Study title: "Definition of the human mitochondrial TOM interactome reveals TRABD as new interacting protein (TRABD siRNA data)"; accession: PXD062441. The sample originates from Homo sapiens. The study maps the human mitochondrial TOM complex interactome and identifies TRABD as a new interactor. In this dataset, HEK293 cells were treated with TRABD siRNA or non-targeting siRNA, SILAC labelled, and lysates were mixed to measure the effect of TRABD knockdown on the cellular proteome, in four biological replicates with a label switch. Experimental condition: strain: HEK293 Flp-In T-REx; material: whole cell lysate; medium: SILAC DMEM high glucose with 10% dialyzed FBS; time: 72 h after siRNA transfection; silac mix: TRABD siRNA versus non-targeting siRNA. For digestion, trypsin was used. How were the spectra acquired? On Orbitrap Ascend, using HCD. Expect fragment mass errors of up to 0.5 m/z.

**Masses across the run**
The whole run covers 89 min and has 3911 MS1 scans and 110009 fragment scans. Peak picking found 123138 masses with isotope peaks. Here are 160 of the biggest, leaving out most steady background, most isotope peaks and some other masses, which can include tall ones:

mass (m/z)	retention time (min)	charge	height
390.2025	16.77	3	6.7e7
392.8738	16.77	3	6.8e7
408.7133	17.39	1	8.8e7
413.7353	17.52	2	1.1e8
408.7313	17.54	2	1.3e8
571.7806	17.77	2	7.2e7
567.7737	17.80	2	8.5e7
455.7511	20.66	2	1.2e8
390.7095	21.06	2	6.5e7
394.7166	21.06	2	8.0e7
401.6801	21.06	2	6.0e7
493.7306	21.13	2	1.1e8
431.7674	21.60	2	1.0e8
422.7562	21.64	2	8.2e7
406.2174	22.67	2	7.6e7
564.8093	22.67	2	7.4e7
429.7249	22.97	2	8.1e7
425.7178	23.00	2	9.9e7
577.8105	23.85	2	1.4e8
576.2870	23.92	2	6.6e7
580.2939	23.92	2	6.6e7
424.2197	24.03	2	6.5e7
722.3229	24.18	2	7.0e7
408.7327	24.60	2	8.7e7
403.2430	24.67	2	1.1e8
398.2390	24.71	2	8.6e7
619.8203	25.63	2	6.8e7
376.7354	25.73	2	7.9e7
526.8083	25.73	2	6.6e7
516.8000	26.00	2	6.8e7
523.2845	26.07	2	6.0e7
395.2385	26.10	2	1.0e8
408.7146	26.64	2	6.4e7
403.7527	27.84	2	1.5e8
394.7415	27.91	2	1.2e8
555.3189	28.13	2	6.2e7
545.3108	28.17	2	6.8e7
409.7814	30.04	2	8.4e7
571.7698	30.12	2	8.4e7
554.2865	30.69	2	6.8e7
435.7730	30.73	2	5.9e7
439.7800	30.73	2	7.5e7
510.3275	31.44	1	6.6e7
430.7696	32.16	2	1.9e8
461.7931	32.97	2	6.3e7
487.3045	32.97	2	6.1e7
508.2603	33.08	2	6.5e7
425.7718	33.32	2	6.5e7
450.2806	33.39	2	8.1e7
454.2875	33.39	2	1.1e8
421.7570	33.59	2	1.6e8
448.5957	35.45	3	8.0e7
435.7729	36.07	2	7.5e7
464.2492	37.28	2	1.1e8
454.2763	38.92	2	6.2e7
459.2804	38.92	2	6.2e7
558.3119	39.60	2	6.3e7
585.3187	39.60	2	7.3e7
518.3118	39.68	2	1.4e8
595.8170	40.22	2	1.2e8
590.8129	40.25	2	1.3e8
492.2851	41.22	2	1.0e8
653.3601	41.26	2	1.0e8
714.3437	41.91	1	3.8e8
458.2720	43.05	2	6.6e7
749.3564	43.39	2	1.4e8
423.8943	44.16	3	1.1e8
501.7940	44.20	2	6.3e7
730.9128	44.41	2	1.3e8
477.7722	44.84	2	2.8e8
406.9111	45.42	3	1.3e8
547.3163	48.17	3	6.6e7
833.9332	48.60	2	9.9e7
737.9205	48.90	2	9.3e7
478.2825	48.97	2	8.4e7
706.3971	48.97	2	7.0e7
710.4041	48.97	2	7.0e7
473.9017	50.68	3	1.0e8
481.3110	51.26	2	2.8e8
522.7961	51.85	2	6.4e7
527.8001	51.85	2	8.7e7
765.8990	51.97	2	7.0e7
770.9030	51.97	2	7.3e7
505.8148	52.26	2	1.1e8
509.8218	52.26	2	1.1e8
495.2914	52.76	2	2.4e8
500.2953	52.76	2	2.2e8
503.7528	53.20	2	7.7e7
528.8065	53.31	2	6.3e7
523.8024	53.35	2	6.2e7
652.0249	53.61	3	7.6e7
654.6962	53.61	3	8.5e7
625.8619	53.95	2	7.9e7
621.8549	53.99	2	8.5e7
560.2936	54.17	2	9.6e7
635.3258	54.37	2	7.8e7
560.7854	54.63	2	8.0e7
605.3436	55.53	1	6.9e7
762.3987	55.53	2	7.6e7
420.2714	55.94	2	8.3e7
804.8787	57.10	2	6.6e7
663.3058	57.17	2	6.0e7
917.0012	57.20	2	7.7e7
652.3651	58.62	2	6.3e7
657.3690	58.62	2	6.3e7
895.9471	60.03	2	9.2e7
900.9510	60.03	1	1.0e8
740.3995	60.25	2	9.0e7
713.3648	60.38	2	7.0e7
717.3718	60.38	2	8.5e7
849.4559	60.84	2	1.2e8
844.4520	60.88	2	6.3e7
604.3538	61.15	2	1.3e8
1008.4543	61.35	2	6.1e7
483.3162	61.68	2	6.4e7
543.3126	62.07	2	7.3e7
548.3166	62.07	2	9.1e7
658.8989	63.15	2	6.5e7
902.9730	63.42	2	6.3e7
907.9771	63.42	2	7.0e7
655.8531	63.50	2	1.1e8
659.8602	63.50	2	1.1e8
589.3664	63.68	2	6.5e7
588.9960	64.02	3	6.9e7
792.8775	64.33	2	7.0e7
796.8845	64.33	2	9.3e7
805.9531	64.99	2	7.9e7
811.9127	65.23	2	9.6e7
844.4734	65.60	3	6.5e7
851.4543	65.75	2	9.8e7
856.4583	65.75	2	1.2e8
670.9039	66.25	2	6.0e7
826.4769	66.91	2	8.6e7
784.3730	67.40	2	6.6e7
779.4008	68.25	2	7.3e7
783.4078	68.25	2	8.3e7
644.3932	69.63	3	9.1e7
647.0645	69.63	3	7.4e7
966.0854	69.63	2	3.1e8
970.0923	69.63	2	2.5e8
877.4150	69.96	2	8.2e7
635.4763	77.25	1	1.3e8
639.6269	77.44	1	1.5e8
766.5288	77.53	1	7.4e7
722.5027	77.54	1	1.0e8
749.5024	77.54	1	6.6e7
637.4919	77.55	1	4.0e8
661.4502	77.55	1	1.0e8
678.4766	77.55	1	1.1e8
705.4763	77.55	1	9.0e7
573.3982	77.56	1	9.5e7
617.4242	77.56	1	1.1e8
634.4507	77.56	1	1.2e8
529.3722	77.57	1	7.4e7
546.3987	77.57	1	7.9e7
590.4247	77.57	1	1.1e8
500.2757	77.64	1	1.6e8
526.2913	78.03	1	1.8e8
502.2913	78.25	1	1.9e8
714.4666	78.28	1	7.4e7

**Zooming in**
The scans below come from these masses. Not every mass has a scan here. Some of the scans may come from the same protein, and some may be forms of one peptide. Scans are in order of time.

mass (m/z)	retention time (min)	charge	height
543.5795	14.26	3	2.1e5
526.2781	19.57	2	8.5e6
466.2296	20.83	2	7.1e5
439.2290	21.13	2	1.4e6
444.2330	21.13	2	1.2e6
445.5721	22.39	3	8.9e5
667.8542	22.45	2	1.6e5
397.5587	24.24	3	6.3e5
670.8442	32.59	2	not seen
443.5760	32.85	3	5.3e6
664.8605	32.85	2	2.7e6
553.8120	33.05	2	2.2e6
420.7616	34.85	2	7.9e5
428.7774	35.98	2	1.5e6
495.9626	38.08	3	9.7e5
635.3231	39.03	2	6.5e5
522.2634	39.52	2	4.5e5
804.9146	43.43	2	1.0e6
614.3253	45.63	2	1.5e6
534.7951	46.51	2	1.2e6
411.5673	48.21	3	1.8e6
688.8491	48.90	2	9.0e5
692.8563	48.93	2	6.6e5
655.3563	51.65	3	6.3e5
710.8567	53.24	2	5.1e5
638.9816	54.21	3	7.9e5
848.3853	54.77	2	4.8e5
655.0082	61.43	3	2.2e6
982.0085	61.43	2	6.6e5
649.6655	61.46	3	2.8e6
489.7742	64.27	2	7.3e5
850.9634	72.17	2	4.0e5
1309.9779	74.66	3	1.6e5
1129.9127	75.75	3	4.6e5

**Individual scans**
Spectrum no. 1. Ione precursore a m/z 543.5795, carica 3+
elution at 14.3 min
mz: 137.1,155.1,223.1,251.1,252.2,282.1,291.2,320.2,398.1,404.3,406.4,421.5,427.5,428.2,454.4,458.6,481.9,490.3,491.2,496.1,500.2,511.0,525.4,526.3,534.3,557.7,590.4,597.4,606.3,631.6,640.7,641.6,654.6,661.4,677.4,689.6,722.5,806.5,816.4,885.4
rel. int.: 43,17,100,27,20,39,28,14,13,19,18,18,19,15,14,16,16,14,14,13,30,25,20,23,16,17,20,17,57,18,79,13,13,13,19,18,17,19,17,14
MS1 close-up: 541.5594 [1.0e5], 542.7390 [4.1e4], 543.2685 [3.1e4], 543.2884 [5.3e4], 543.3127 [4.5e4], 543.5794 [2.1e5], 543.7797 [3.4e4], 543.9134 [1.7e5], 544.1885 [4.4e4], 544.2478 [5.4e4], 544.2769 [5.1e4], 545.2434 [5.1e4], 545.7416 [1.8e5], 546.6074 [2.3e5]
ID: MWTPGGPPGSAGWD[+57.0215]R (35%); alternatively SVEHVSPDTADAESGK (5%)
Different peptides fit this precursor.
From: Dapper homolog 2 (DACT2, Q5SW24), if the peptide is right
Explained peaks, taking the likeliest candidate:
m/z 606.3: y12(2+)
m/z 500.2: y9(2+)
m/z 590.4: y4
m/z 557.7: y11(2+)
m/z 661.4: y5

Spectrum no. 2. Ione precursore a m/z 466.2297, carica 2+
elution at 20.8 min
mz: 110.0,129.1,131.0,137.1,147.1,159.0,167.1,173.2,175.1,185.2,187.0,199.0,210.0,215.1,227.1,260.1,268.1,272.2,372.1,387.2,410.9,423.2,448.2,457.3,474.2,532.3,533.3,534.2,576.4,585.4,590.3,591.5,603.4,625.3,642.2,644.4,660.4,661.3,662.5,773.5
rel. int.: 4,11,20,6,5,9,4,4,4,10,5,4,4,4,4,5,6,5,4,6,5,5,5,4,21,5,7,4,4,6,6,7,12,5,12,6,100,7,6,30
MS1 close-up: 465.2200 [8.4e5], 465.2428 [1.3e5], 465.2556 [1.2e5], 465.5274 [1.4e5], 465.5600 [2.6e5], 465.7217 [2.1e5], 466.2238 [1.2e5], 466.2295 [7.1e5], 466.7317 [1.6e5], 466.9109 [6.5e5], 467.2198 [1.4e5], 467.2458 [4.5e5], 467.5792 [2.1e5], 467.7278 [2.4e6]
ID: SAIGEGMTR[+10.0083] (99%)
From: V-type proton ATPase subunit B, brain isoform (ATP6V1B2, P21281) (or a close relative)
Explained peaks:
m/z 660.4: y6
m/z 773.5: y7
m/z 474.2: y4
m/z 131.0: a2
m/z 603.4: y5
m/z 642.2: y6-H2O
m/z 185.2: y1
m/z 159.0: b2
m/z 661.3: y6 M+1
m/z 268.1: y2-H2O
m/z 387.2: y7(2+)
m/z 272.2: b3
m/z 167.1: y1-H2O

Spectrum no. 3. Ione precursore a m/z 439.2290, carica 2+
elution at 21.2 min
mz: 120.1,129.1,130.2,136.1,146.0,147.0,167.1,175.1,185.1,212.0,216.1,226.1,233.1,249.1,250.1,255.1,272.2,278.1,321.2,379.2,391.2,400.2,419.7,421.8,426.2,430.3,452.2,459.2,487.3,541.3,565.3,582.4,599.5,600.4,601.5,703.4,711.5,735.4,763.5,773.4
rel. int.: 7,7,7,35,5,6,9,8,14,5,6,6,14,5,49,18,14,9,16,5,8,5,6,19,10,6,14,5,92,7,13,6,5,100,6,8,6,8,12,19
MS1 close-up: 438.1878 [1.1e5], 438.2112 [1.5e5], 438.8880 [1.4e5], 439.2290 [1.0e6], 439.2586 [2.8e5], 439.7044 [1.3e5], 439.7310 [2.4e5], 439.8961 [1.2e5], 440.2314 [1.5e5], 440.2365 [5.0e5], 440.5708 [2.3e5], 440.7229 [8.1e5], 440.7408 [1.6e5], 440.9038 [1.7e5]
ID: NYLSQPR (99%)
From: V-type proton ATPase subunit B, brain isoform (ATP6V1B2, P21281)
Explained peaks:
m/z 600.4: y5
m/z 487.3: y4
m/z 250.1: a2
m/z 136.1: immonium Y
m/z 255.1: y2-NH3
m/z 272.2: y2
m/z 763.5: y6
m/z 278.1: b2
m/z 391.2: b3
m/z 175.1: y1
m/z 703.4: b6
m/z 601.5: y5 M+1
m/z 582.4: y5-H2O
m/z 430.3: precursor-H2O(2+)
m/z 400.2: y3

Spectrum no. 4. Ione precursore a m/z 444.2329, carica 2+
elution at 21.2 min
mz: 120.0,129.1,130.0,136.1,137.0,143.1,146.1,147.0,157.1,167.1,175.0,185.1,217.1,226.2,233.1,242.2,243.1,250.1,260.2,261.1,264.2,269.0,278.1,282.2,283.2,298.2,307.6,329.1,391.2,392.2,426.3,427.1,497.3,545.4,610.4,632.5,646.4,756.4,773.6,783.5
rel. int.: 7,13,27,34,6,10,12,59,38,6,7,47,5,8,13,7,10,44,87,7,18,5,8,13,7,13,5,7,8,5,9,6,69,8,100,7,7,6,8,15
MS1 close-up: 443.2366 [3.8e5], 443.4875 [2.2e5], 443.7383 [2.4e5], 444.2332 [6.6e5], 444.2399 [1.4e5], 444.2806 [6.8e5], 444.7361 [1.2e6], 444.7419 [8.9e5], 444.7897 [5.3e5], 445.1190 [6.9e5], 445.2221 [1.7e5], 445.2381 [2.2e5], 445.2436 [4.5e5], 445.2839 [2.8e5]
Relative to scan 3, the neutral mass is about 10.01 Da heavier. The peaks in common include scan 3's b2 and b3. Moved by the same mass: that scan's y1 to 185.1, y2 to 282.2, y4 to 497.3, y5 to 610.4.
ID: NYLSQPR[+10.0083] (99%)
From: V-type proton ATPase subunit B, brain isoform (ATP6V1B2, P21281)
Explained peaks:
m/z 610.4: y5
m/z 260.2: b2-H2O
m/z 497.3: y4
m/z 185.1: y1
m/z 250.1: a2
m/z 136.1: immonium Y
m/z 264.2: y2-H2O
m/z 282.2: y2
m/z 391.2: b3
m/z 278.1: b2
m/z 756.4: y6-NH3
m/z 167.1: y1-H2O

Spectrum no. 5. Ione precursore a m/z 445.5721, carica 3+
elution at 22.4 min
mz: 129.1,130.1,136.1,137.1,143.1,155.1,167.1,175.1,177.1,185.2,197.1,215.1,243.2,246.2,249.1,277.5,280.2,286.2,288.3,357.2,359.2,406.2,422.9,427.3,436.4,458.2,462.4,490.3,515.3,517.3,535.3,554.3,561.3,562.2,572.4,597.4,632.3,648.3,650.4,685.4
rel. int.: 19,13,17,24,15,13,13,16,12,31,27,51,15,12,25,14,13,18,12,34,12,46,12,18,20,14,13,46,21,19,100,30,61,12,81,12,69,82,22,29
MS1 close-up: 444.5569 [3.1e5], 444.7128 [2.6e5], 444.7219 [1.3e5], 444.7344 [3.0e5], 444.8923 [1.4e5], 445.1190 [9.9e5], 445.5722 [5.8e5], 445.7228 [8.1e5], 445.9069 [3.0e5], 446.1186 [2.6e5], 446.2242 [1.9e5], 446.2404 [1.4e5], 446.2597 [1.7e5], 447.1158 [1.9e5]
ID: ELQHAALGGTATR[+10.0083] (99%)
From: Secretory carrier-associated membrane protein 3 (SCAMP3, O14828)
Explained peaks:
m/z 572.4: y6
m/z 632.3: b6-H2O
m/z 561.3: b5-H2O
m/z 215.1: a2
m/z 357.2: y3
m/z 185.2: y1
m/z 685.4: y7
m/z 650.4: b6
m/z 515.3: y5
m/z 286.2: y2
m/z 243.2: b2
m/z 458.2: y4
m/z 562.2: b5-H2O M+1

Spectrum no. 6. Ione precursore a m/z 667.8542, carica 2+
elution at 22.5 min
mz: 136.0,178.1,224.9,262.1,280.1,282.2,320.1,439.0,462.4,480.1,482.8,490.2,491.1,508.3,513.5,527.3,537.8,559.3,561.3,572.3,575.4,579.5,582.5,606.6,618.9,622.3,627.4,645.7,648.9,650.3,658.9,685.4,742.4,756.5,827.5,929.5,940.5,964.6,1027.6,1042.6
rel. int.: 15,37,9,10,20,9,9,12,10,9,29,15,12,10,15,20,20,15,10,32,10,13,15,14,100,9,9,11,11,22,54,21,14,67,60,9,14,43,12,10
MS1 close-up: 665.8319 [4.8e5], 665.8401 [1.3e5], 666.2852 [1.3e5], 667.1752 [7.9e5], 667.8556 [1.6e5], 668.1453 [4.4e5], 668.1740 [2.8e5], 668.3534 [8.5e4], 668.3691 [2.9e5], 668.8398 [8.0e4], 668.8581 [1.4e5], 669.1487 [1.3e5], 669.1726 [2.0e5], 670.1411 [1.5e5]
Same neutral mass as scan 5, in a different charge state and at about the same time. Recurring here: scan 5's b6, y6 and y7.
ID: ELQHAALGGTATR[+10.0083] (99%)
From: Secretory carrier-associated membrane protein 3 (SCAMP3, O14828)
Explained peaks:
m/z 756.5: y8
m/z 827.5: y9
m/z 658.9: precursor-H2O(2+)
m/z 964.6: y10
m/z 572.3: y6
m/z 482.8: y10(2+)
m/z 650.3: b6
m/z 685.4: y7
m/z 490.2: b4-H2O
m/z 579.5: b5
m/z 508.3: b4
m/z 561.3: b5-H2O

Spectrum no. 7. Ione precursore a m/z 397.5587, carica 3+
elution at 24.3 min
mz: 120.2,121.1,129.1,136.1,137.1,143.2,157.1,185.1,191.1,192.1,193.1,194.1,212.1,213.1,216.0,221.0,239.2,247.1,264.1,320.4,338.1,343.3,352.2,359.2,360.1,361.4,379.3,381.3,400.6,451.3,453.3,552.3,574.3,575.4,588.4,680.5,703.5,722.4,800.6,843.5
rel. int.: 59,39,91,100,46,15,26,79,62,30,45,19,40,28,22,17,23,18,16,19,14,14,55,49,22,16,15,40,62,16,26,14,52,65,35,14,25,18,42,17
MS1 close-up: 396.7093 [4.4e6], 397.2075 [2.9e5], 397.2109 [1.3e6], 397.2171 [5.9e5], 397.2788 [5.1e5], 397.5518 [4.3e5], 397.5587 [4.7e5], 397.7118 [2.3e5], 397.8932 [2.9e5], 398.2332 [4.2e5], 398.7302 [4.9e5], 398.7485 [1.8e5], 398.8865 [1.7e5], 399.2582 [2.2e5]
ID: VQYPDAK[+8.0142]PVR[+10.0083] (99%)
From: E3 ubiquitin-protein ligase ARIH1 (ARIH1, Q9Y4X5)
Explained peaks:
m/z 136.1: immonium Y
m/z 185.1: y1
m/z 191.1: y3(2+)
m/z 400.6: y7(2+)
m/z 352.2: y6(2+)
m/z 800.6: y7
m/z 381.3: y3
m/z 588.4: y5
m/z 703.5: y6
m/z 343.3: y6-H2O(2+)
m/z 338.1: b6(2+)

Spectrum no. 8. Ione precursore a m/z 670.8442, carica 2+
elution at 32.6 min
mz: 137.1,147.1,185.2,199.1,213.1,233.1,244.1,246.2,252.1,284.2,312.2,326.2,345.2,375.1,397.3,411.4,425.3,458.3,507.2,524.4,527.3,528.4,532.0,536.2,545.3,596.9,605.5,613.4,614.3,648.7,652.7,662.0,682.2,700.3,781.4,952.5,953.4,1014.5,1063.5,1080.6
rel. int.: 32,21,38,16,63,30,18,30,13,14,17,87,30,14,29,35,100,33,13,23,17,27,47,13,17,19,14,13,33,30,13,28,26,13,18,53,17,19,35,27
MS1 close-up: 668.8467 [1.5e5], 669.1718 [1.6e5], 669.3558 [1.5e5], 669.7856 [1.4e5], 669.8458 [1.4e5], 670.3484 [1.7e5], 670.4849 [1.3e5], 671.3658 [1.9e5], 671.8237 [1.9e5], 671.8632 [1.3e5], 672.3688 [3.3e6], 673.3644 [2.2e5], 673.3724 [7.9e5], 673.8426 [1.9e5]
ID: IFQGNVHNFEK[+8.0142] (99%)
From: U5 small nuclear ribonucleoprotein 40 kDa protein (SNRNP40, Q96DI7)
Explained peaks:
m/z 952.5: y8
m/z 614.3: y10(2+)
m/z 137.1: y1-H2O
m/z 233.1: a2
m/z 662.0: precursor-H2O(2+)
m/z 1080.6: y9
m/z 528.4: y4-NH3
m/z 682.2: y5
m/z 781.4: y6
m/z 527.3: y4-H2O
m/z 545.3: y4
m/z 953.4: y8 M+1
m/z 284.2: y2
m/z 605.5: y10-H2O(2+)

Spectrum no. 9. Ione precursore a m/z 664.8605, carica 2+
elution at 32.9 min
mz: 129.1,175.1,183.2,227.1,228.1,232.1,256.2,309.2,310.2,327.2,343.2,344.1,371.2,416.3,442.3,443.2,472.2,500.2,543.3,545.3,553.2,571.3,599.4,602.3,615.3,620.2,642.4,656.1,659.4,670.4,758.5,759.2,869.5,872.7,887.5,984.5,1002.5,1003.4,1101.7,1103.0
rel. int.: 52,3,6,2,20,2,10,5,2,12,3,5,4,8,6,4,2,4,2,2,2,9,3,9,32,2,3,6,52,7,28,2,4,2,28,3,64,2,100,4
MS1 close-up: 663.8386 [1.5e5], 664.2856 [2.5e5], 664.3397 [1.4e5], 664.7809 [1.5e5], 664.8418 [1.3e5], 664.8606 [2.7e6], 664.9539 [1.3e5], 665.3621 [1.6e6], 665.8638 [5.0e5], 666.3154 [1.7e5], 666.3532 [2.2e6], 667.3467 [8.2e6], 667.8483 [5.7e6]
ID: VKVDEVGGEALGR (99%)
From: Hemoglobin fetal subunit beta (P02081, Bos taurus) (or a close relative), a common contaminant
Explained peaks:
m/z 1101.7: y11
m/z 1002.5: y10
m/z 659.4: y7
m/z 615.3: y12(2+)
m/z 758.5: y8
m/z 887.5: y9
m/z 228.1: b2
m/z 327.2: b3
m/z 571.3: b5
m/z 602.3: y6
m/z 416.3: y4
m/z 670.4: b6
m/z 442.3: b4
m/z 656.1: precursor-H2O(2+)
m/z 309.2: b3-H2O
m/z 869.5: y9-H2O
m/z 175.1: y1
m/z 543.3: a5
m/z 545.3: y5
m/z 1003.4: y10 M+1
m/z 232.1: y2

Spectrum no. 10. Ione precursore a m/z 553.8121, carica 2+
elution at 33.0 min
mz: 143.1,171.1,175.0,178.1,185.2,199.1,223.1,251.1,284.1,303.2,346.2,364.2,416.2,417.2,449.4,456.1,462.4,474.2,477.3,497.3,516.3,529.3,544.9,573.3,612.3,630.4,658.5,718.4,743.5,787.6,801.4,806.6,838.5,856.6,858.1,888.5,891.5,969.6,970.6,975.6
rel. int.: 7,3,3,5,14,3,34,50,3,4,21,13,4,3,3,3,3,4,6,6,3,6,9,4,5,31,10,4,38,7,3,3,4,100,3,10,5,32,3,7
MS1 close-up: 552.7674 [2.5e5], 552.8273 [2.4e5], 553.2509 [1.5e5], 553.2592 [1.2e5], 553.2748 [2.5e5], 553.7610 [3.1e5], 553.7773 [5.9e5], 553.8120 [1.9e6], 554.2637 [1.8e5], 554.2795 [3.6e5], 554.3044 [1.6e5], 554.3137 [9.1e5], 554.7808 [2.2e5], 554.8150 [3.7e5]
ID: HLLIGVSSDR[+10.0083] (99%)
From: ATP synthase F(1) complex subunit gamma, mitochondrial (ATP5F1C, P36542)
Explained peaks:
m/z 856.6: y8
m/z 251.1: b2
m/z 743.5: y7
m/z 223.1: a2
m/z 969.6: y9
m/z 630.4: y6
m/z 346.2: b3-H2O
m/z 185.2: y1
m/z 364.2: b3
m/z 544.9: precursor-H2O(2+)
m/z 477.3: b4
m/z 612.3: y6-H2O
m/z 474.2: y4
m/z 573.3: y5
m/z 838.5: y8-H2O
m/z 516.3: b5-H2O
m/z 449.4: a4
m/z 970.6: y9 M+1

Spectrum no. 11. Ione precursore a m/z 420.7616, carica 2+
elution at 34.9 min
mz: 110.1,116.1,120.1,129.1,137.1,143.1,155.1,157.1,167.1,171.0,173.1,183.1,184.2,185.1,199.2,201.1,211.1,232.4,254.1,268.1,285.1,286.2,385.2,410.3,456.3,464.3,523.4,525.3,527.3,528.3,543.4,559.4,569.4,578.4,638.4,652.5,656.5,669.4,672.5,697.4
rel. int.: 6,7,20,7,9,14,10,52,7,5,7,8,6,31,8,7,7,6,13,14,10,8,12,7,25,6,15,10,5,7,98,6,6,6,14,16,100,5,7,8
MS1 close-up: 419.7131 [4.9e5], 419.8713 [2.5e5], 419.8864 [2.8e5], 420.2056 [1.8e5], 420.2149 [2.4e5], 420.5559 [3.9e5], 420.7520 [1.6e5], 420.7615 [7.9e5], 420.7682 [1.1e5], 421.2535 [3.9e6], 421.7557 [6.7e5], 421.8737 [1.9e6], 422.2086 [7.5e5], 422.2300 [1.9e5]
ID: ALLSAVTR[+10.0083] (99%)
From: Catenin alpha-1 (CTNNA1, P35221) (or a close relative)
Explained peaks:
m/z 656.5: y6
m/z 543.4: y5
m/z 157.1: a2
m/z 185.1: y1 or b2
m/z 456.3: y4 or b5
m/z 268.1: y2-H2O
m/z 638.4: b7-H2O or y6-H2O
m/z 385.2: y3 or b4
m/z 525.3: y5-H2O
m/z 286.2: y2

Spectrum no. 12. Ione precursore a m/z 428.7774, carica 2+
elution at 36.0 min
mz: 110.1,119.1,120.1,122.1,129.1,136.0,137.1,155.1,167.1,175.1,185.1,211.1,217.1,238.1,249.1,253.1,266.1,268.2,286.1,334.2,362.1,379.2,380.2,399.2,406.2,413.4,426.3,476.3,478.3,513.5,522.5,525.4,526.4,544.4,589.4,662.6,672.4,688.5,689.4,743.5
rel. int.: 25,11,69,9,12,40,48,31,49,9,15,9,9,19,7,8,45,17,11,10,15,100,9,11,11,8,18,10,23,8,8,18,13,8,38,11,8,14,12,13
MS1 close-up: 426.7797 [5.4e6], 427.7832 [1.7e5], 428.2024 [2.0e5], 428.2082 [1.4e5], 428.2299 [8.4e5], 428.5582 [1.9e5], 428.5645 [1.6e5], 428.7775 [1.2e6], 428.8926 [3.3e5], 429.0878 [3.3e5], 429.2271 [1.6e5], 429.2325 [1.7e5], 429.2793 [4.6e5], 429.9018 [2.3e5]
ID: QHLPLIK[+8.0142] (98%)
From: Fibrinogen alpha chain (FGA, P02671)
Explained peaks:
m/z 379.2: b3
m/z 137.1: y1-H2O
m/z 266.1: b2
m/z 589.4: b5
m/z 155.1: y1
m/z 110.1: immonium H
m/z 478.3: y4
m/z 238.1: a2
m/z 268.2: y2
m/z 362.1: b3-NH3
m/z 476.3: b4
m/z 380.2: b3 M+1
m/z 249.1: b2-NH3

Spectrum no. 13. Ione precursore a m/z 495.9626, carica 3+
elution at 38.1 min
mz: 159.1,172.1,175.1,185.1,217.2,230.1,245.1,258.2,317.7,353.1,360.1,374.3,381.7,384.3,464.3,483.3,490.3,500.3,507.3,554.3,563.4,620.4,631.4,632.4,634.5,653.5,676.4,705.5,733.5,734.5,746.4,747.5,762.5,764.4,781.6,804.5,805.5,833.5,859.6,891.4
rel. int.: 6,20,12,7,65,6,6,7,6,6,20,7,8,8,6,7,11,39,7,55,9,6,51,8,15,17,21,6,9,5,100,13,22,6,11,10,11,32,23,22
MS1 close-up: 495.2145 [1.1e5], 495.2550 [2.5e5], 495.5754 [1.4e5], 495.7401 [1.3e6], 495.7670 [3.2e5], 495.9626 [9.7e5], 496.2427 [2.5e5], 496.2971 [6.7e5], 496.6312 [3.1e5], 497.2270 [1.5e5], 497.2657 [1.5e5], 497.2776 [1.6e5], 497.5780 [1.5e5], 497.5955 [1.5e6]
ID: TR[+10.0083]PVVAAGAVGLAQR[+10.0083] (99%)
From: Medium-chain specific acyl-CoA dehydrogenase, mitochondrial (ACADM, P11310)
Explained peaks:
m/z 554.3: y5
m/z 833.5: b9
m/z 762.5: b8
m/z 653.5: y6
m/z 634.5: b6
m/z 781.6: y8
m/z 490.3: precursor-H2O(3+)
m/z 563.4: b5
m/z 384.3: y3
m/z 381.7: b8(2+)
m/z 185.1: y1
m/z 317.7: b6(2+)
m/z 764.4: y8-NH3
m/z 464.3: b4
m/z 353.1: b7(2+)
m/z 705.5: b7

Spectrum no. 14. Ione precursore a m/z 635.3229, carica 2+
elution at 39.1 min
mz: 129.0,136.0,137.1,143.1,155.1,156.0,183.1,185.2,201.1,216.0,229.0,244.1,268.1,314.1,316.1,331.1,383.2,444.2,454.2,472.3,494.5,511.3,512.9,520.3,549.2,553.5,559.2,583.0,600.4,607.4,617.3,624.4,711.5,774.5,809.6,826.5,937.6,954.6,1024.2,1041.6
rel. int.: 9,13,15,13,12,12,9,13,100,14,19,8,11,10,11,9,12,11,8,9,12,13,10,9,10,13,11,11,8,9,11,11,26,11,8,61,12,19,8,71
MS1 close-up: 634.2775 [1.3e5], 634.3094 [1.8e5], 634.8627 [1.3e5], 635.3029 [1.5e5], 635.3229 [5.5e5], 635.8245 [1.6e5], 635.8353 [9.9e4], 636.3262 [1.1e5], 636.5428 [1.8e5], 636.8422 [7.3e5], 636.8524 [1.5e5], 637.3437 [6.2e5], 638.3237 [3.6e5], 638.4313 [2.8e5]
ID: DISQDSLQDIK[+8.0142] (99%)
From: E3 ubiquitin-protein ligase ARIH1 (ARIH1, Q9Y4X5)
Explained peaks:
m/z 201.1: a2
m/z 1041.6: y9
m/z 826.5: y7
m/z 711.5: y6
m/z 229.0: b2
m/z 954.6: y8
m/z 137.1: y1-H2O
m/z 511.3: y4
m/z 155.1: y1
m/z 383.2: y3
m/z 559.2: b5
m/z 268.1: y2
m/z 444.2: b4
m/z 316.1: b3
m/z 624.4: y5
m/z 607.4: y5-NH3

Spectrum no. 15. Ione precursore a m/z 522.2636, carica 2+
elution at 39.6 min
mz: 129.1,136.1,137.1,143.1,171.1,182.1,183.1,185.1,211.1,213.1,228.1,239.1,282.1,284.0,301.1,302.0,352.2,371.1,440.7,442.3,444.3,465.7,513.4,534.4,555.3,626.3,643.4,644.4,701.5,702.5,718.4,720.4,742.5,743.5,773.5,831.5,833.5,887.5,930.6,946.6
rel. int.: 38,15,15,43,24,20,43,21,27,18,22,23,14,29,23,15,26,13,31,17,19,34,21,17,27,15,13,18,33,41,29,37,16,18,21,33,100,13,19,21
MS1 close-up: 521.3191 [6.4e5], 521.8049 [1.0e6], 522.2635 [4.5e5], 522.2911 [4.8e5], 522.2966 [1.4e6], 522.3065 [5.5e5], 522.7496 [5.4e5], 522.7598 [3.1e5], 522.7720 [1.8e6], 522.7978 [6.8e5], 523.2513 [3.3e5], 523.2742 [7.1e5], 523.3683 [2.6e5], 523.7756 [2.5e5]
ID: LPDYIC[+57.0215]PR[+10.0083] (99%)
From: E3 ubiquitin-protein ligase RNF126 (RNF126, Q9BV68)
Explained peaks:
m/z 833.5: y6
m/z 183.1: a2
m/z 465.7: y7(2+)
m/z 718.4: y5
m/z 211.1: b2
m/z 555.3: y4
m/z 185.1: y1
m/z 513.4: precursor-H2O(2+)
m/z 930.6: y7
m/z 442.3: y3
m/z 136.1: immonium Y
m/z 282.1: y2

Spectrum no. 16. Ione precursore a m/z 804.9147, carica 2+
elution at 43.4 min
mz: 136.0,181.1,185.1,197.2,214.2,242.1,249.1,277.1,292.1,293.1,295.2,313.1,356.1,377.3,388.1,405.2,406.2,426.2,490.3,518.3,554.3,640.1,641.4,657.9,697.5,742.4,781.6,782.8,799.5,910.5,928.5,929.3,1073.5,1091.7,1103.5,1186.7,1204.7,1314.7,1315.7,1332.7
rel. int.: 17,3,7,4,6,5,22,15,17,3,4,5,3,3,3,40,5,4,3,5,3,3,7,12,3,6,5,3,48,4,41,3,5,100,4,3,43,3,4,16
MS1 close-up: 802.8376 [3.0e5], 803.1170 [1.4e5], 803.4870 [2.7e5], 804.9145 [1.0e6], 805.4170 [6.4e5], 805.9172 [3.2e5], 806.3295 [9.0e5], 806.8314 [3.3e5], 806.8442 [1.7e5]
ID: IYQIYEGTSQIQR[+10.0083] (99%)
From: Medium-chain specific acyl-CoA dehydrogenase, mitochondrial (ACADM, P11310)
Explained peaks:
m/z 1091.7: y9
m/z 799.5: y7
m/z 1204.7: y10
m/z 928.5: y8
m/z 405.2: b3
m/z 249.1: a2
m/z 136.0: immonium Y
m/z 1332.7: y11
m/z 277.1: b2
m/z 657.9: y11-H2O(2+)
m/z 641.4: y5
m/z 185.1: y1
m/z 742.4: y6
m/z 1073.5: y9-H2O
m/z 518.3: b4
m/z 313.1: y2
m/z 406.2: b3 M+1
m/z 781.6: y7-H2O
m/z 426.2: y3
m/z 1315.7: y11-NH3
m/z 295.2: y2-H2O
m/z 910.5: y8-H2O
m/z 388.1: b3-NH3
m/z 1186.7: y10-H2O
m/z 554.3: y4
m/z 1314.7: y11-H2O
m/z 490.3: a4
m/z 377.3: a3

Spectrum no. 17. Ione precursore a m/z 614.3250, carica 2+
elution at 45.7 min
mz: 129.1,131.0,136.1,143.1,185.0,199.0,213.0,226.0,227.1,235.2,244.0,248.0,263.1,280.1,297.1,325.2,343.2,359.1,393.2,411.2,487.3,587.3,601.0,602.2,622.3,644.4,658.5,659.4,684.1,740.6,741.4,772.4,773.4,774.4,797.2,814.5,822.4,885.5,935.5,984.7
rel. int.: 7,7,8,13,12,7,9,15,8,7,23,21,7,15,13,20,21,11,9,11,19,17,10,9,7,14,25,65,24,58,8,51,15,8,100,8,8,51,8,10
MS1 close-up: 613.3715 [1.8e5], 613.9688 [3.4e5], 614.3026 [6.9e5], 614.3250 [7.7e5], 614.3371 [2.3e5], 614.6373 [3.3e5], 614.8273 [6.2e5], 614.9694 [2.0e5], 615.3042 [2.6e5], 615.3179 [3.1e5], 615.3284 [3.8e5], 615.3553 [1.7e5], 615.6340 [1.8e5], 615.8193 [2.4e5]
ID: ENVLIGDGAGFK[+8.0142] (99%)
From: Medium-chain specific acyl-CoA dehydrogenase, mitochondrial (ACADM, P11310)
Explained peaks:
m/z 659.4: y7
m/z 772.4: y8
m/z 885.5: y9
m/z 244.0: b2
m/z 343.2: b3
m/z 325.2: b3-H2O
m/z 487.3: y5
m/z 773.4: y8 M+1
m/z 226.0: b2-H2O
m/z 359.1: y3
m/z 984.7: y10

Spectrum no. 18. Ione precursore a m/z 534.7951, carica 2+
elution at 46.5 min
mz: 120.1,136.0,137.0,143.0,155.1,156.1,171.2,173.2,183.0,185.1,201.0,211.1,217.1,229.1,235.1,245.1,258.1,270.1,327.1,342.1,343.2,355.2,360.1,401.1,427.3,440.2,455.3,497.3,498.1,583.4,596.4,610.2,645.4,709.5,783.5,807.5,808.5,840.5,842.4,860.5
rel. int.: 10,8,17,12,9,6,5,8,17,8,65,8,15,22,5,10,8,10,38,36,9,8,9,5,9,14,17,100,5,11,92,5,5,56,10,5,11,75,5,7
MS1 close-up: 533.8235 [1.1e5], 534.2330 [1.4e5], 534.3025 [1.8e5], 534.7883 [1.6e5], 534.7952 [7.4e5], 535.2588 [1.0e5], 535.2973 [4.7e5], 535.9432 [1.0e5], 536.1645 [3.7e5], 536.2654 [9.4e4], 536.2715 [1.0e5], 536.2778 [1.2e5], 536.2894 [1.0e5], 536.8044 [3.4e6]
ID: EVMLVGIGDK[+8.0142] (99%)
From: ATP synthase F(1) complex subunit gamma, mitochondrial (ATP5F1C, P36542)
Explained peaks:
m/z 497.3: y5
m/z 596.4: y6
m/z 840.5: y8
m/z 201.0: a2
m/z 709.5: y7
m/z 327.1: y3
m/z 342.1: b3-H2O
m/z 229.1: b2
m/z 455.3: b4-H2O
m/z 137.0: y1-H2O
m/z 440.2: y4
m/z 270.1: y2
m/z 155.1: y1
m/z 360.1: b3
m/z 355.2: y7(2+)
m/z 211.1: b2-H2O
m/z 498.1: y5 M+1

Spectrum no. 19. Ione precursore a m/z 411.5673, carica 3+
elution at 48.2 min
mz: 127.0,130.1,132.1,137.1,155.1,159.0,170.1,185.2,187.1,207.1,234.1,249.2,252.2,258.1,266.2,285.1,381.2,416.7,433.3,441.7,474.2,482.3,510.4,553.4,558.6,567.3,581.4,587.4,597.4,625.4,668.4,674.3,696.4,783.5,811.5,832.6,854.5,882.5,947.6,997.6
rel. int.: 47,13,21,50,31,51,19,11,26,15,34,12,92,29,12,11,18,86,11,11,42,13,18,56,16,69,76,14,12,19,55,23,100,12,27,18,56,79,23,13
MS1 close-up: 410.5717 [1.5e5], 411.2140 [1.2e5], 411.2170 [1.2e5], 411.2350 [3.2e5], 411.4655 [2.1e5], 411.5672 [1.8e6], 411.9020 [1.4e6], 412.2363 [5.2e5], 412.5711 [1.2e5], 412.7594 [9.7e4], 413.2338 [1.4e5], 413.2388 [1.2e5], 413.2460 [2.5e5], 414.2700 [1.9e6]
ID: VWDVR[+10.0083]PFAPK[+8.0142] (99%)
From: U5 small nuclear ribonucleoprotein 40 kDa protein (SNRNP40, Q96DI7)
Explained peaks:
m/z 252.2: y2
m/z 416.7: y7(2+)
m/z 567.3: y5 or y9(2+)
m/z 159.0: immonium W
m/z 137.1: y1-H2O
m/z 474.2: y8(2+)
m/z 234.1: y2-H2O
m/z 155.1: y1
m/z 258.1: a2
m/z 947.6: y8
m/z 832.6: y7
m/z 482.3: b4-H2O or b8-H2O(2+)

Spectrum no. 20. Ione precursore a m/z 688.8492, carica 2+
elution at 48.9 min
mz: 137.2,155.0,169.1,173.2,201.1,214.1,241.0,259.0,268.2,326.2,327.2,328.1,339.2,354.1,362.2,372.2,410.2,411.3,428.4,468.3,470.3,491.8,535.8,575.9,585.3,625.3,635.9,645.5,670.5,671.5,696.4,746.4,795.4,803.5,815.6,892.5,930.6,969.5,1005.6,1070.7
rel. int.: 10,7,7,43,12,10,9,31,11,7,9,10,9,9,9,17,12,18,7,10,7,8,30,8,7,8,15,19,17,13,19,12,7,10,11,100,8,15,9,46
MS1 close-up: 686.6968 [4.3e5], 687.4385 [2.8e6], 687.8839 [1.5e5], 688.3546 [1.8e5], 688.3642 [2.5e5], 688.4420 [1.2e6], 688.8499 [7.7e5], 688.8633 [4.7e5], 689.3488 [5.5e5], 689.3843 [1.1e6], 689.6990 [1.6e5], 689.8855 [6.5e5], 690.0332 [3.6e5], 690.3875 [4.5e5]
ID: EEIIPVAAEYDK (99%)
From: Medium-chain specific acyl-CoA dehydrogenase, mitochondrial (ACADM, P11310)
Explained peaks:
m/z 892.5: y8
m/z 259.0: b2
m/z 696.4: y6
m/z 372.2: b3
m/z 354.1: b3-H2O
m/z 241.0: b2-H2O
m/z 1005.6: y9
m/z 625.3: y5
m/z 795.4: y7

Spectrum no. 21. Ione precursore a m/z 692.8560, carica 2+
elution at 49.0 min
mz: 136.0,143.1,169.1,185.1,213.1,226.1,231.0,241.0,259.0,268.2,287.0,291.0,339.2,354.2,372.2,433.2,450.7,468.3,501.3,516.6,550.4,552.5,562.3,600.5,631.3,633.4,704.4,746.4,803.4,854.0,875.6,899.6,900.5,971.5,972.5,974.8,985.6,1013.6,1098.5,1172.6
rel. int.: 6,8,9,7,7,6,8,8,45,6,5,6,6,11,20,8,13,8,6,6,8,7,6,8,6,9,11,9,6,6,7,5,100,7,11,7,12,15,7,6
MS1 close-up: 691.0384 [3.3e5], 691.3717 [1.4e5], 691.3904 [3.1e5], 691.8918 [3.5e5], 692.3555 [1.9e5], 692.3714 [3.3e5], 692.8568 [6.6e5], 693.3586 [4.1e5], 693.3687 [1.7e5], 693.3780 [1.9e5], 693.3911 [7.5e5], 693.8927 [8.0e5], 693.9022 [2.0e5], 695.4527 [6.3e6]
Compared with scan 20, this peptide measures about 8.01 Da heavier. Shared peaks include that scan's b2 and b3. Moved by the same mass: scan 20's y5 to 633.4, y6 to 704.4, y7 to 803.4, y8 to 900.5, y9 to 1013.6.
ID: EEIIPVAAEYDK[+8.0142] (99%)
From: Medium-chain specific acyl-CoA dehydrogenase, mitochondrial (ACADM, P11310)
Explained peaks:
m/z 900.5: y8
m/z 259.0: b2
m/z 372.2: b3
m/z 1013.6: y9
m/z 450.7: y8(2+)
m/z 354.2: b3-H2O
m/z 704.4: y6
m/z 633.4: y5
m/z 468.3: b4-NH3
m/z 433.2: y3
m/z 231.0: a2
m/z 241.0: b2-H2O
m/z 1098.5: b10-NH3
m/z 562.3: y4
m/z 803.4: y7
m/z 136.0: immonium Y

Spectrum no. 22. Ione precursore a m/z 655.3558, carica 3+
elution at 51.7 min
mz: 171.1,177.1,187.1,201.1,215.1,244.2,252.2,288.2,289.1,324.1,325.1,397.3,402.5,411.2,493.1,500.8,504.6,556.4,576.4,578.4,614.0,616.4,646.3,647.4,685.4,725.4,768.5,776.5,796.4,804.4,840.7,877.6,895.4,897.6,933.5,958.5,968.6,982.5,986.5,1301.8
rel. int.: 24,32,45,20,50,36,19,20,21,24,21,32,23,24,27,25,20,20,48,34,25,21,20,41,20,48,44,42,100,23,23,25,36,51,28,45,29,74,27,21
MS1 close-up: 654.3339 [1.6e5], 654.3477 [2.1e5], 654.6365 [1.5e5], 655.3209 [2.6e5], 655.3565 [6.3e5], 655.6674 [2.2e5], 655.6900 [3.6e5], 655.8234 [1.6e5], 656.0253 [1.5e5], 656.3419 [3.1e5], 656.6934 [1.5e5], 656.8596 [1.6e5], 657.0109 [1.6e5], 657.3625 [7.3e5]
ID: VAPEEHPTLLTEAPLNPK[+8.0142] (90%)
From: Actin, alpha skeletal muscle (ACTA1, P68133) (or a close relative)
Explained peaks:
m/z 897.6: y16(2+)
m/z 576.4: y5
m/z 776.5: y7
m/z 647.4: y6
m/z 397.3: b4
m/z 877.6: y8
m/z 171.1: b2
m/z 1301.8: y12
m/z 646.3: b6-NH3
m/z 252.2: y2

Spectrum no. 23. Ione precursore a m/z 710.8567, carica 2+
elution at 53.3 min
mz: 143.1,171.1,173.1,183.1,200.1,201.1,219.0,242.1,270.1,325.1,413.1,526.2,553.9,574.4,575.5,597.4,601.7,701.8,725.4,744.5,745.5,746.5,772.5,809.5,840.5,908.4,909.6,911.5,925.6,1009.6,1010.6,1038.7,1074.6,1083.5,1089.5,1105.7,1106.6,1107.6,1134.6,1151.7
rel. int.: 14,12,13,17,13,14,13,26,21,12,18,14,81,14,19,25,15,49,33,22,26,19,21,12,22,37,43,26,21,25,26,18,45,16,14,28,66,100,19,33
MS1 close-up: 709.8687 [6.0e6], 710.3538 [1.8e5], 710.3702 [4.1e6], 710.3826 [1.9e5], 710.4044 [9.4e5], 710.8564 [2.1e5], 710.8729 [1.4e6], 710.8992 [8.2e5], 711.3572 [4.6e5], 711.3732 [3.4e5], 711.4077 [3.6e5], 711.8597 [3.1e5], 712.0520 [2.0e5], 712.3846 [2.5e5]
ID: AFQYADGLEQLR[+10.0083] (80%)
From: Deoxyhypusine hydroxylase (DOHH, Q9BU89), if the peptide is right
Explained peaks:
m/z 1106.6: b10-NH3
m/z 701.8: precursor-H2O(2+)
m/z 1074.6: y9
m/z 725.4: y6
m/z 1105.7: b10-H2O
m/z 911.5: y8
m/z 840.5: y7
m/z 201.1: b2-H2O
m/z 219.0: b2

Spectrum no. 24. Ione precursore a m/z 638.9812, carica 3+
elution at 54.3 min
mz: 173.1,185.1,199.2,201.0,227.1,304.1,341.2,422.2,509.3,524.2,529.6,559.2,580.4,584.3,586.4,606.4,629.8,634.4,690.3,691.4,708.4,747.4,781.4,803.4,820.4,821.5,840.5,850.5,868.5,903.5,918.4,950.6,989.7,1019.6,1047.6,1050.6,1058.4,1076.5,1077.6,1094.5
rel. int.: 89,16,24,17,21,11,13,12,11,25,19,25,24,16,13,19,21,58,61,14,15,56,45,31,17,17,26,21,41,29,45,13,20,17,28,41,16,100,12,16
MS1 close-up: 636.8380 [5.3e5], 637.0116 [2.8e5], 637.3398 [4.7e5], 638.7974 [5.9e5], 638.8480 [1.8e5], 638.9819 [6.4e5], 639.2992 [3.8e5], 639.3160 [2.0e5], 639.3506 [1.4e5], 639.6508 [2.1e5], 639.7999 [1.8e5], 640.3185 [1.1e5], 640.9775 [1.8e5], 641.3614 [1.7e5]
ID: [+57.0215]-RFGSEFSPELQASFQK (65%); alternatively RFGSE[+57.0215]FSPELQASFQK (5%)
These differ only in where the modification sits.
From: Hemoglobin fetal subunit beta (P02081, Bos taurus) (or a close relative), a common contaminant, if the peptide is right
Explained peaks, taking the likeliest candidate:
m/z 1076.5: b9-H2O
m/z 634.4: b5
m/z 747.4: b13(2+)
m/z 781.4: b6
m/z 868.5: b7
m/z 1047.6: y9
m/z 840.5: a7
m/z 524.2: y9(2+)
m/z 580.4: y5
m/z 850.5: b7-H2O
m/z 606.4: a5
m/z 1094.5: b9
m/z 708.4: y6
m/z 950.6: y8
m/z 1077.6: b9-H2O M+1
m/z 422.2: y3
m/z 509.3: y4

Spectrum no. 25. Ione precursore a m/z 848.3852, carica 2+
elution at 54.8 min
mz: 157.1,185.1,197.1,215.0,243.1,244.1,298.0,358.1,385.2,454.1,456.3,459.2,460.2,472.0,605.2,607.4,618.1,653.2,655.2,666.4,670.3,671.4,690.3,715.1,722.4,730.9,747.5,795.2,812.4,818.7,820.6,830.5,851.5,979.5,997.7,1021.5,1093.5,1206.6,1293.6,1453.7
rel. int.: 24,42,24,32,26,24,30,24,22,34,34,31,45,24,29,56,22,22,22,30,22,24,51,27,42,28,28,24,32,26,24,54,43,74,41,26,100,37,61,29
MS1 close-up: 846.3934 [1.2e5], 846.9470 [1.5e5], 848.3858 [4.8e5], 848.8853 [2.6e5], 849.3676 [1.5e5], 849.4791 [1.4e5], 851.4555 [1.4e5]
ID: ELC[+57.0215]SLNQEDFFQR[+10.0083] (99%)
From: GA-binding protein alpha chain (GABPA, Q06546)
Explained peaks:
m/z 1093.5: y8
m/z 979.5: y7
m/z 1293.6: y10
m/z 607.4: y4
m/z 460.2: y3
m/z 851.5: y6
m/z 185.1: y1
m/z 722.4: y5
m/z 1206.6: y9
m/z 215.0: a2
m/z 1453.7: y11
m/z 243.1: b2
m/z 385.2: b3-H2O

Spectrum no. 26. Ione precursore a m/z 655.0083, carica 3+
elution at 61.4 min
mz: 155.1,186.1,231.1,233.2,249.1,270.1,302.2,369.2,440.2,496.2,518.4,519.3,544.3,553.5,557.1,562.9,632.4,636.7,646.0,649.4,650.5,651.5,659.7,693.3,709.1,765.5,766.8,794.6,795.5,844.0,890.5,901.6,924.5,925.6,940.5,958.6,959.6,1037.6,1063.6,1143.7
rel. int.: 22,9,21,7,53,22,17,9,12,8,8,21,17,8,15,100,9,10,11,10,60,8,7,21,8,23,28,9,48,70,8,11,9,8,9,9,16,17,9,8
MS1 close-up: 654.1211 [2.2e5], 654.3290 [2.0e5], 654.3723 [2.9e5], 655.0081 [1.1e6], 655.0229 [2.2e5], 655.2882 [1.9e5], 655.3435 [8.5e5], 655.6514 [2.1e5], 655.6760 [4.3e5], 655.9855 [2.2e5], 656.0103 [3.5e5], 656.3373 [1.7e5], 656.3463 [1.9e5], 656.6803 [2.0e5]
ID: EFPGFLENQK[+8.0142]DPLAVDK[+8.0142] (99%)
From: Protein S100-A10 (S100A10, P60903)
Explained peaks:
m/z 562.9: y15(3+)
m/z 844.0: y15(2+)
m/z 650.5: y6
m/z 249.1: a2
m/z 795.5: y14(2+)
m/z 766.8: y13(2+)
m/z 765.5: y7
m/z 270.1: y2
m/z 155.1: y1
m/z 693.3: y12(2+)
m/z 440.2: y4
m/z 901.6: y8
m/z 636.7: y11(2+)
m/z 369.2: y3
m/z 632.4: y6-H2O
m/z 651.5: y6 M+1
m/z 1143.7: y10
m/z 553.5: y5

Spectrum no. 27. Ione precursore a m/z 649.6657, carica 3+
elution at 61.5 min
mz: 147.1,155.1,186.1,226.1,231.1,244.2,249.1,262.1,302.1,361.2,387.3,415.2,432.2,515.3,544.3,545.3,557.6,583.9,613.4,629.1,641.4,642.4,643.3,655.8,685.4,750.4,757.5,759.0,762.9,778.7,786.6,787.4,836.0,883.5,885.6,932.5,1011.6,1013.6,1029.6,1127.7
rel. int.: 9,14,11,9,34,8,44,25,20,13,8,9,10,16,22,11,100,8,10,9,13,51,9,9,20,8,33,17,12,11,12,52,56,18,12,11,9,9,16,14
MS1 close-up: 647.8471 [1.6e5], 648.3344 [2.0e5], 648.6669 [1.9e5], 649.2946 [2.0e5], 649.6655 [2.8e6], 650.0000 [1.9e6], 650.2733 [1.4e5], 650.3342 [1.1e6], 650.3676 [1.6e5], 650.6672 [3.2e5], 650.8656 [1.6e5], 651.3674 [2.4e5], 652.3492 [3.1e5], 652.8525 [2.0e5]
Relative to scan 26, this peptide measures about 16.03 Da lighter. Shifted by that mass, divided by the ion's charge: scan 26's y8 to 885.6, y10 to 1127.7, y11(2+) to 629.1, y12(2+) to 685.4, y14(2+) to 787.4.
ID: EFPGFLENQKDPLAVDK (99%)
From: Protein S100-A10 (S100A10, P60903)
Explained peaks:
m/z 557.6: y15(3+)
m/z 836.0: y15(2+)
m/z 787.4: y14(2+)
m/z 642.4: y6
m/z 249.1: a2
m/z 757.5: y7
m/z 262.1: y2
m/z 685.4: y12(2+)
m/z 1127.7: y10
m/z 361.2: y3
m/z 885.6: y8
m/z 432.2: y4
m/z 629.1: y11(2+)
m/z 1013.6: y9
m/z 643.3: y6 M+1
m/z 415.2: y4-NH3
m/z 147.1: y1
m/z 244.2: y2-H2O

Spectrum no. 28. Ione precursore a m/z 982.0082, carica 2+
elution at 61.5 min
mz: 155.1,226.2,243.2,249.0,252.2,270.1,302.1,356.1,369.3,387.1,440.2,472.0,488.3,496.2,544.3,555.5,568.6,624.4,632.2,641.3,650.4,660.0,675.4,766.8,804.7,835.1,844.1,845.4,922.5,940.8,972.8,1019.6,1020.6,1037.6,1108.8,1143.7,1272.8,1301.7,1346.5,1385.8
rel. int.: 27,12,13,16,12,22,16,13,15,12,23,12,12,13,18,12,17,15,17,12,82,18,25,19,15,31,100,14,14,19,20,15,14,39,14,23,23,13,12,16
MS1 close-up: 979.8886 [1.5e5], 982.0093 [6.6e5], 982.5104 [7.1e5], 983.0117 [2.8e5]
The same neutral mass as scan 26, in a different charge state and at about the same time. Shared peaks include that scan's y1, y2, y3, y4, y6, y10 and y15(2+).
ID: EFPGFLENQK[+8.0142]DPLAVDK[+8.0142] (99%)
From: Protein S100-A10 (S100A10, P60903)
Explained peaks:
m/z 844.1: y15(2+)
m/z 650.4: y6
m/z 835.1: y15-H2O(2+)
m/z 155.1: y1
m/z 1143.7: y10
m/z 440.2: y4
m/z 1272.8: y11
m/z 270.1: y2
m/z 249.0: a2
m/z 1385.8: y12
m/z 369.3: y3
m/z 356.1: b3-H2O
m/z 252.2: y2-H2O

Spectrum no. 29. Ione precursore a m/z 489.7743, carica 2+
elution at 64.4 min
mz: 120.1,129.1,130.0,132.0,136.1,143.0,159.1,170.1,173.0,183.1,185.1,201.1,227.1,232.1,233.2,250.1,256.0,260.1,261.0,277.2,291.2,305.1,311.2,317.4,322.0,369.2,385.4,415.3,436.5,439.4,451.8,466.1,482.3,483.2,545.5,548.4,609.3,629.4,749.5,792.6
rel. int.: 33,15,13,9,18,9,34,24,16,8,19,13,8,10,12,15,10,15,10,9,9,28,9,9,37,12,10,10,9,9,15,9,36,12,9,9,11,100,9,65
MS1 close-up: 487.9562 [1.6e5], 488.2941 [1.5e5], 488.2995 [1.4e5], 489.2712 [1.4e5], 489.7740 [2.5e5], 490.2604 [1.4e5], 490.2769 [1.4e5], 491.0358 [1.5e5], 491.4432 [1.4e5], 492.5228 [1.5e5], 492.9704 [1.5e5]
ID: WYFLLAR[+10.0083] (99%)
From: Medium-chain specific acyl-CoA dehydrogenase, mitochondrial (ACADM, P11310) (or a close relative)
Explained peaks:
m/z 629.4: y5
m/z 792.6: y6
m/z 322.0: a2
m/z 482.3: y4
m/z 120.1: immonium F
m/z 185.1: y1
m/z 136.1: immonium Y
m/z 483.2: y4 M+1
m/z 369.2: y3
m/z 256.0: y2

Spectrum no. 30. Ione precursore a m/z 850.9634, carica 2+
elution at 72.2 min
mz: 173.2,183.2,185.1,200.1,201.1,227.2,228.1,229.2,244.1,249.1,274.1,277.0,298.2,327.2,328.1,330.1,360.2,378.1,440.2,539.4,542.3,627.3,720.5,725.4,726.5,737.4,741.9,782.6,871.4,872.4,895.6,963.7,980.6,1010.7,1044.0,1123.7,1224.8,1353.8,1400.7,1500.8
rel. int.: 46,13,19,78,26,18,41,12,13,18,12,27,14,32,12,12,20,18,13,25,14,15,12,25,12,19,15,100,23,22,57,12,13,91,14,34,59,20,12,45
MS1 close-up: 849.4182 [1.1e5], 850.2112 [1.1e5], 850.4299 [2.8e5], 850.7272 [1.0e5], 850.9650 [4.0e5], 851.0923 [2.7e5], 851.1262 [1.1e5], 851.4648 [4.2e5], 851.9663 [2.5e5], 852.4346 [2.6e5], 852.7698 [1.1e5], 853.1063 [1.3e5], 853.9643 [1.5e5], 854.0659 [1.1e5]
ID: TVFETLDIGWQLLR[+10.0083] (99%)
From: V-type proton ATPase subunit B, brain isoform (ATP6V1B2, P21281)
Explained peaks:
m/z 782.6: y6
m/z 1010.7: y8
m/z 1224.8: y10
m/z 895.6: y7
m/z 173.2: a2
m/z 1500.8: y12
m/z 1123.7: y9
m/z 725.4: y5
m/z 539.4: y4
m/z 1353.8: y11
m/z 185.1: y1
m/z 741.9: y12-H2O(2+)
m/z 298.2: y2
m/z 183.2: b2-H2O
m/z 330.1: b3-H2O
m/z 726.5: y5 M+1

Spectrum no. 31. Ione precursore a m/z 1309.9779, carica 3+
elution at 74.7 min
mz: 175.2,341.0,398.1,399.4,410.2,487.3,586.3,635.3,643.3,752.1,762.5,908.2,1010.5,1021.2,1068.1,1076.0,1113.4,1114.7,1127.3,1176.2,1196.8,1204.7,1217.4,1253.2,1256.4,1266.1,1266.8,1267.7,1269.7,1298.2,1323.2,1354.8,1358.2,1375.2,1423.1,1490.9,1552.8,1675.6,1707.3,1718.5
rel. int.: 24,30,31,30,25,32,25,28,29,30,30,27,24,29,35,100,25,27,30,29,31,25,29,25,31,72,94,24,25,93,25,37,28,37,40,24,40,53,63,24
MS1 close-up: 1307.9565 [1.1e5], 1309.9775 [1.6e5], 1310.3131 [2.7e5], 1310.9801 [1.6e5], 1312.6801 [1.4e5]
ID: not identified

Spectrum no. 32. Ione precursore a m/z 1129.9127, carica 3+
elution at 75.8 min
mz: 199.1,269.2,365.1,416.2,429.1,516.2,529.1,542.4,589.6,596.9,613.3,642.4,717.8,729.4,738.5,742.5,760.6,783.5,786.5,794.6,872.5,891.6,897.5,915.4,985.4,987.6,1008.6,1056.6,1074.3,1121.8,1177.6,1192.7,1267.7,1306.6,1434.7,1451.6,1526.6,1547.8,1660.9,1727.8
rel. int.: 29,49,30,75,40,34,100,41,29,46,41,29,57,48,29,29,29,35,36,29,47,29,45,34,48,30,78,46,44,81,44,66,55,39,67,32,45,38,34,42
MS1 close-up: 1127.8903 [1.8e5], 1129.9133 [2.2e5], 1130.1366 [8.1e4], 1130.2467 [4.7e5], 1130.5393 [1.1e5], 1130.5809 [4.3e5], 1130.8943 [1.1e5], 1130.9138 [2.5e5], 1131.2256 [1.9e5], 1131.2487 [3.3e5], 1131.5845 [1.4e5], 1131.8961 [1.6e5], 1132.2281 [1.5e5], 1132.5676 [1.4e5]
ID: K[+8.0142]PPTFGDASVIALELLNSGYEFDEGSIIFNK[+8.0142] (99%)
From: ATP synthase F(1) complex subunit gamma, mitochondrial (ATP5F1C, P36542)
Explained peaks:
m/z 1008.6: b10
m/z 416.2: y3
m/z 1434.7: b14
m/z 1192.7: b12
m/z 717.8: b14(2+)
m/z 269.2: y2
m/z 729.4: y6
m/z 596.9: b12(2+)
m/z 1526.6: y13
m/z 1177.6: y10
m/z 1727.8: y15
m/z 1306.6: y11
m/z 1547.8: b15
m/z 786.5: y7
m/z 915.4: y8
m/z 1660.9: b16
m/z 365.1: y6(2+)
m/z 589.6: y10(2+)
m/z 891.6: b9-H2O
m/z 642.4: y5

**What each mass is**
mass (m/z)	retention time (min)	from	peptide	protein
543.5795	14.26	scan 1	MWTPGGPPGSAGWD[+57.0215]R (only a guess)	DACT2, if the peptide is right
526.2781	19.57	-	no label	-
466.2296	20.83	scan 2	SAIGEGMTR[+10.0083]	ATP6V1B2 (or a close relative)
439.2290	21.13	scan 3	NYLSQPR	ATP6V1B2
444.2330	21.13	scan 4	NYLSQPR[+10.0083]	ATP6V1B2
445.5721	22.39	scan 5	ELQHAALGGTATR[+10.0083]	SCAMP3
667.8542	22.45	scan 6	ELQHAALGGTATR[+10.0083]	SCAMP3
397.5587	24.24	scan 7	VQYPDAK[+8.0142]PVR[+10.0083]	ARIH1
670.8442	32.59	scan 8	IFQGNVHNFEK[+8.0142]	SNRNP40
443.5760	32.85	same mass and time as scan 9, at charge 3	VKVDEVGGEALGR	Hemoglobin fetal subunit beta (P02081) of Bos taurus (or a close relative), a contaminant
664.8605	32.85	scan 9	VKVDEVGGEALGR	Hemoglobin fetal subunit beta (P02081) of Bos taurus (or a close relative), a contaminant
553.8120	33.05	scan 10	HLLIGVSSDR[+10.0083]	ATP5F1C
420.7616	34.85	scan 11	ALLSAVTR[+10.0083]	CTNNA1 (or a close relative)
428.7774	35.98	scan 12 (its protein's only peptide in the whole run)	QHLPLIK[+8.0142]	FGA (rests on one peptide)
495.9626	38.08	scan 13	TR[+10.0083]PVVAAGAVGLAQR[+10.0083]	ACADM
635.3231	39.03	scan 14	DISQDSLQDIK[+8.0142]	ARIH1
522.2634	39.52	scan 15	LPDYIC[+57.0215]PR[+10.0083]	RNF126
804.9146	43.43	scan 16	IYQIYEGTSQIQR[+10.0083]	ACADM
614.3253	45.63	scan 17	ENVLIGDGAGFK[+8.0142]	ACADM
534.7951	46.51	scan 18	EVMLVGIGDK[+8.0142]	ATP5F1C
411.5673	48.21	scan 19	VWDVR[+10.0083]PFAPK[+8.0142]	SNRNP40
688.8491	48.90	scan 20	EEIIPVAAEYDK	ACADM
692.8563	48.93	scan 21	EEIIPVAAEYDK[+8.0142]	ACADM
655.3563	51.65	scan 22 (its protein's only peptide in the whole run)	VAPEEHPTLLTEAPLNPK[+8.0142]	ACTA1 (or a close relative) (rests on one peptide)
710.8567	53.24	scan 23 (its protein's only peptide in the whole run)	AFQYADGLEQLR[+10.0083] (uncertain)	DOHH, if the peptide is right (rests on one peptide)
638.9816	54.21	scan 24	[+57.0215]-RFGSEFSPELQASFQK (uncertain)	Hemoglobin fetal subunit beta (P02081) of Bos taurus (or a close relative), a contaminant, if the peptide is right
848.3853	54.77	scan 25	ELC[+57.0215]SLNQEDFFQR[+10.0083]	GABPA
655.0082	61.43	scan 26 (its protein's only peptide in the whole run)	EFPGFLENQK[+8.0142]DPLAVDK[+8.0142]	S100A10 (rests on one peptide)
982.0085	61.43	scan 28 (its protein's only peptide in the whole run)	EFPGFLENQK[+8.0142]DPLAVDK[+8.0142]	S100A10 (rests on one peptide)
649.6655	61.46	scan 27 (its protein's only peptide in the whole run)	EFPGFLENQKDPLAVDK	S100A10 (rests on one peptide)
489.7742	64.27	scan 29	WYFLLAR[+10.0083]	ACADM (or a close relative)
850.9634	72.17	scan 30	TVFETLDIGWQLLR[+10.0083]	ATP6V1B2
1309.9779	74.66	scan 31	no label	-
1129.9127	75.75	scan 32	K[+8.0142]PPTFGDASVIALELLNSGYEFDEGSIIFNK[+8.0142]	ATP5F1C

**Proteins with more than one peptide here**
- Scans 2, 3, 4 and 30: 3 peptides of V-type proton ATPase subunit B, brain isoform (ATP6V1B2, P21281). These scans cover residues 38-44, 404-412 and 472-485 of its 511 residues. 1 of the peptides could also come from a close relative.
- Scans 7 and 14: 2 peptides of E3 ubiquitin-protein ligase ARIH1 (ARIH1, Q9Y4X5). These scans cover residues 287-296 and 512-522 of its 557 residues.
- Scans 8 and 19: 2 peptides of U5 small nuclear ribonucleoprotein 40 kDa protein (SNRNP40, Q96DI7). These scans cover residues 261-270 and 276-286 of its 357 residues.
- Scans 10, 18 and 32: 3 peptides of ATP synthase F(1) complex subunit gamma, mitochondrial (ATP5F1C, P36542). These scans cover residues 91-100, 127-136 and 159-189 of its 298 residues.
- Scans 13, 16, 17, 20, 21 and 29: 5 peptides of Medium-chain specific acyl-CoA dehydrogenase, mitochondrial (ACADM, P11310). These scans cover residues 58-69, 200-206, 260-271, 280-294 and 396-408 of its 421 residues. 1 of the peptides could also come from a close relative.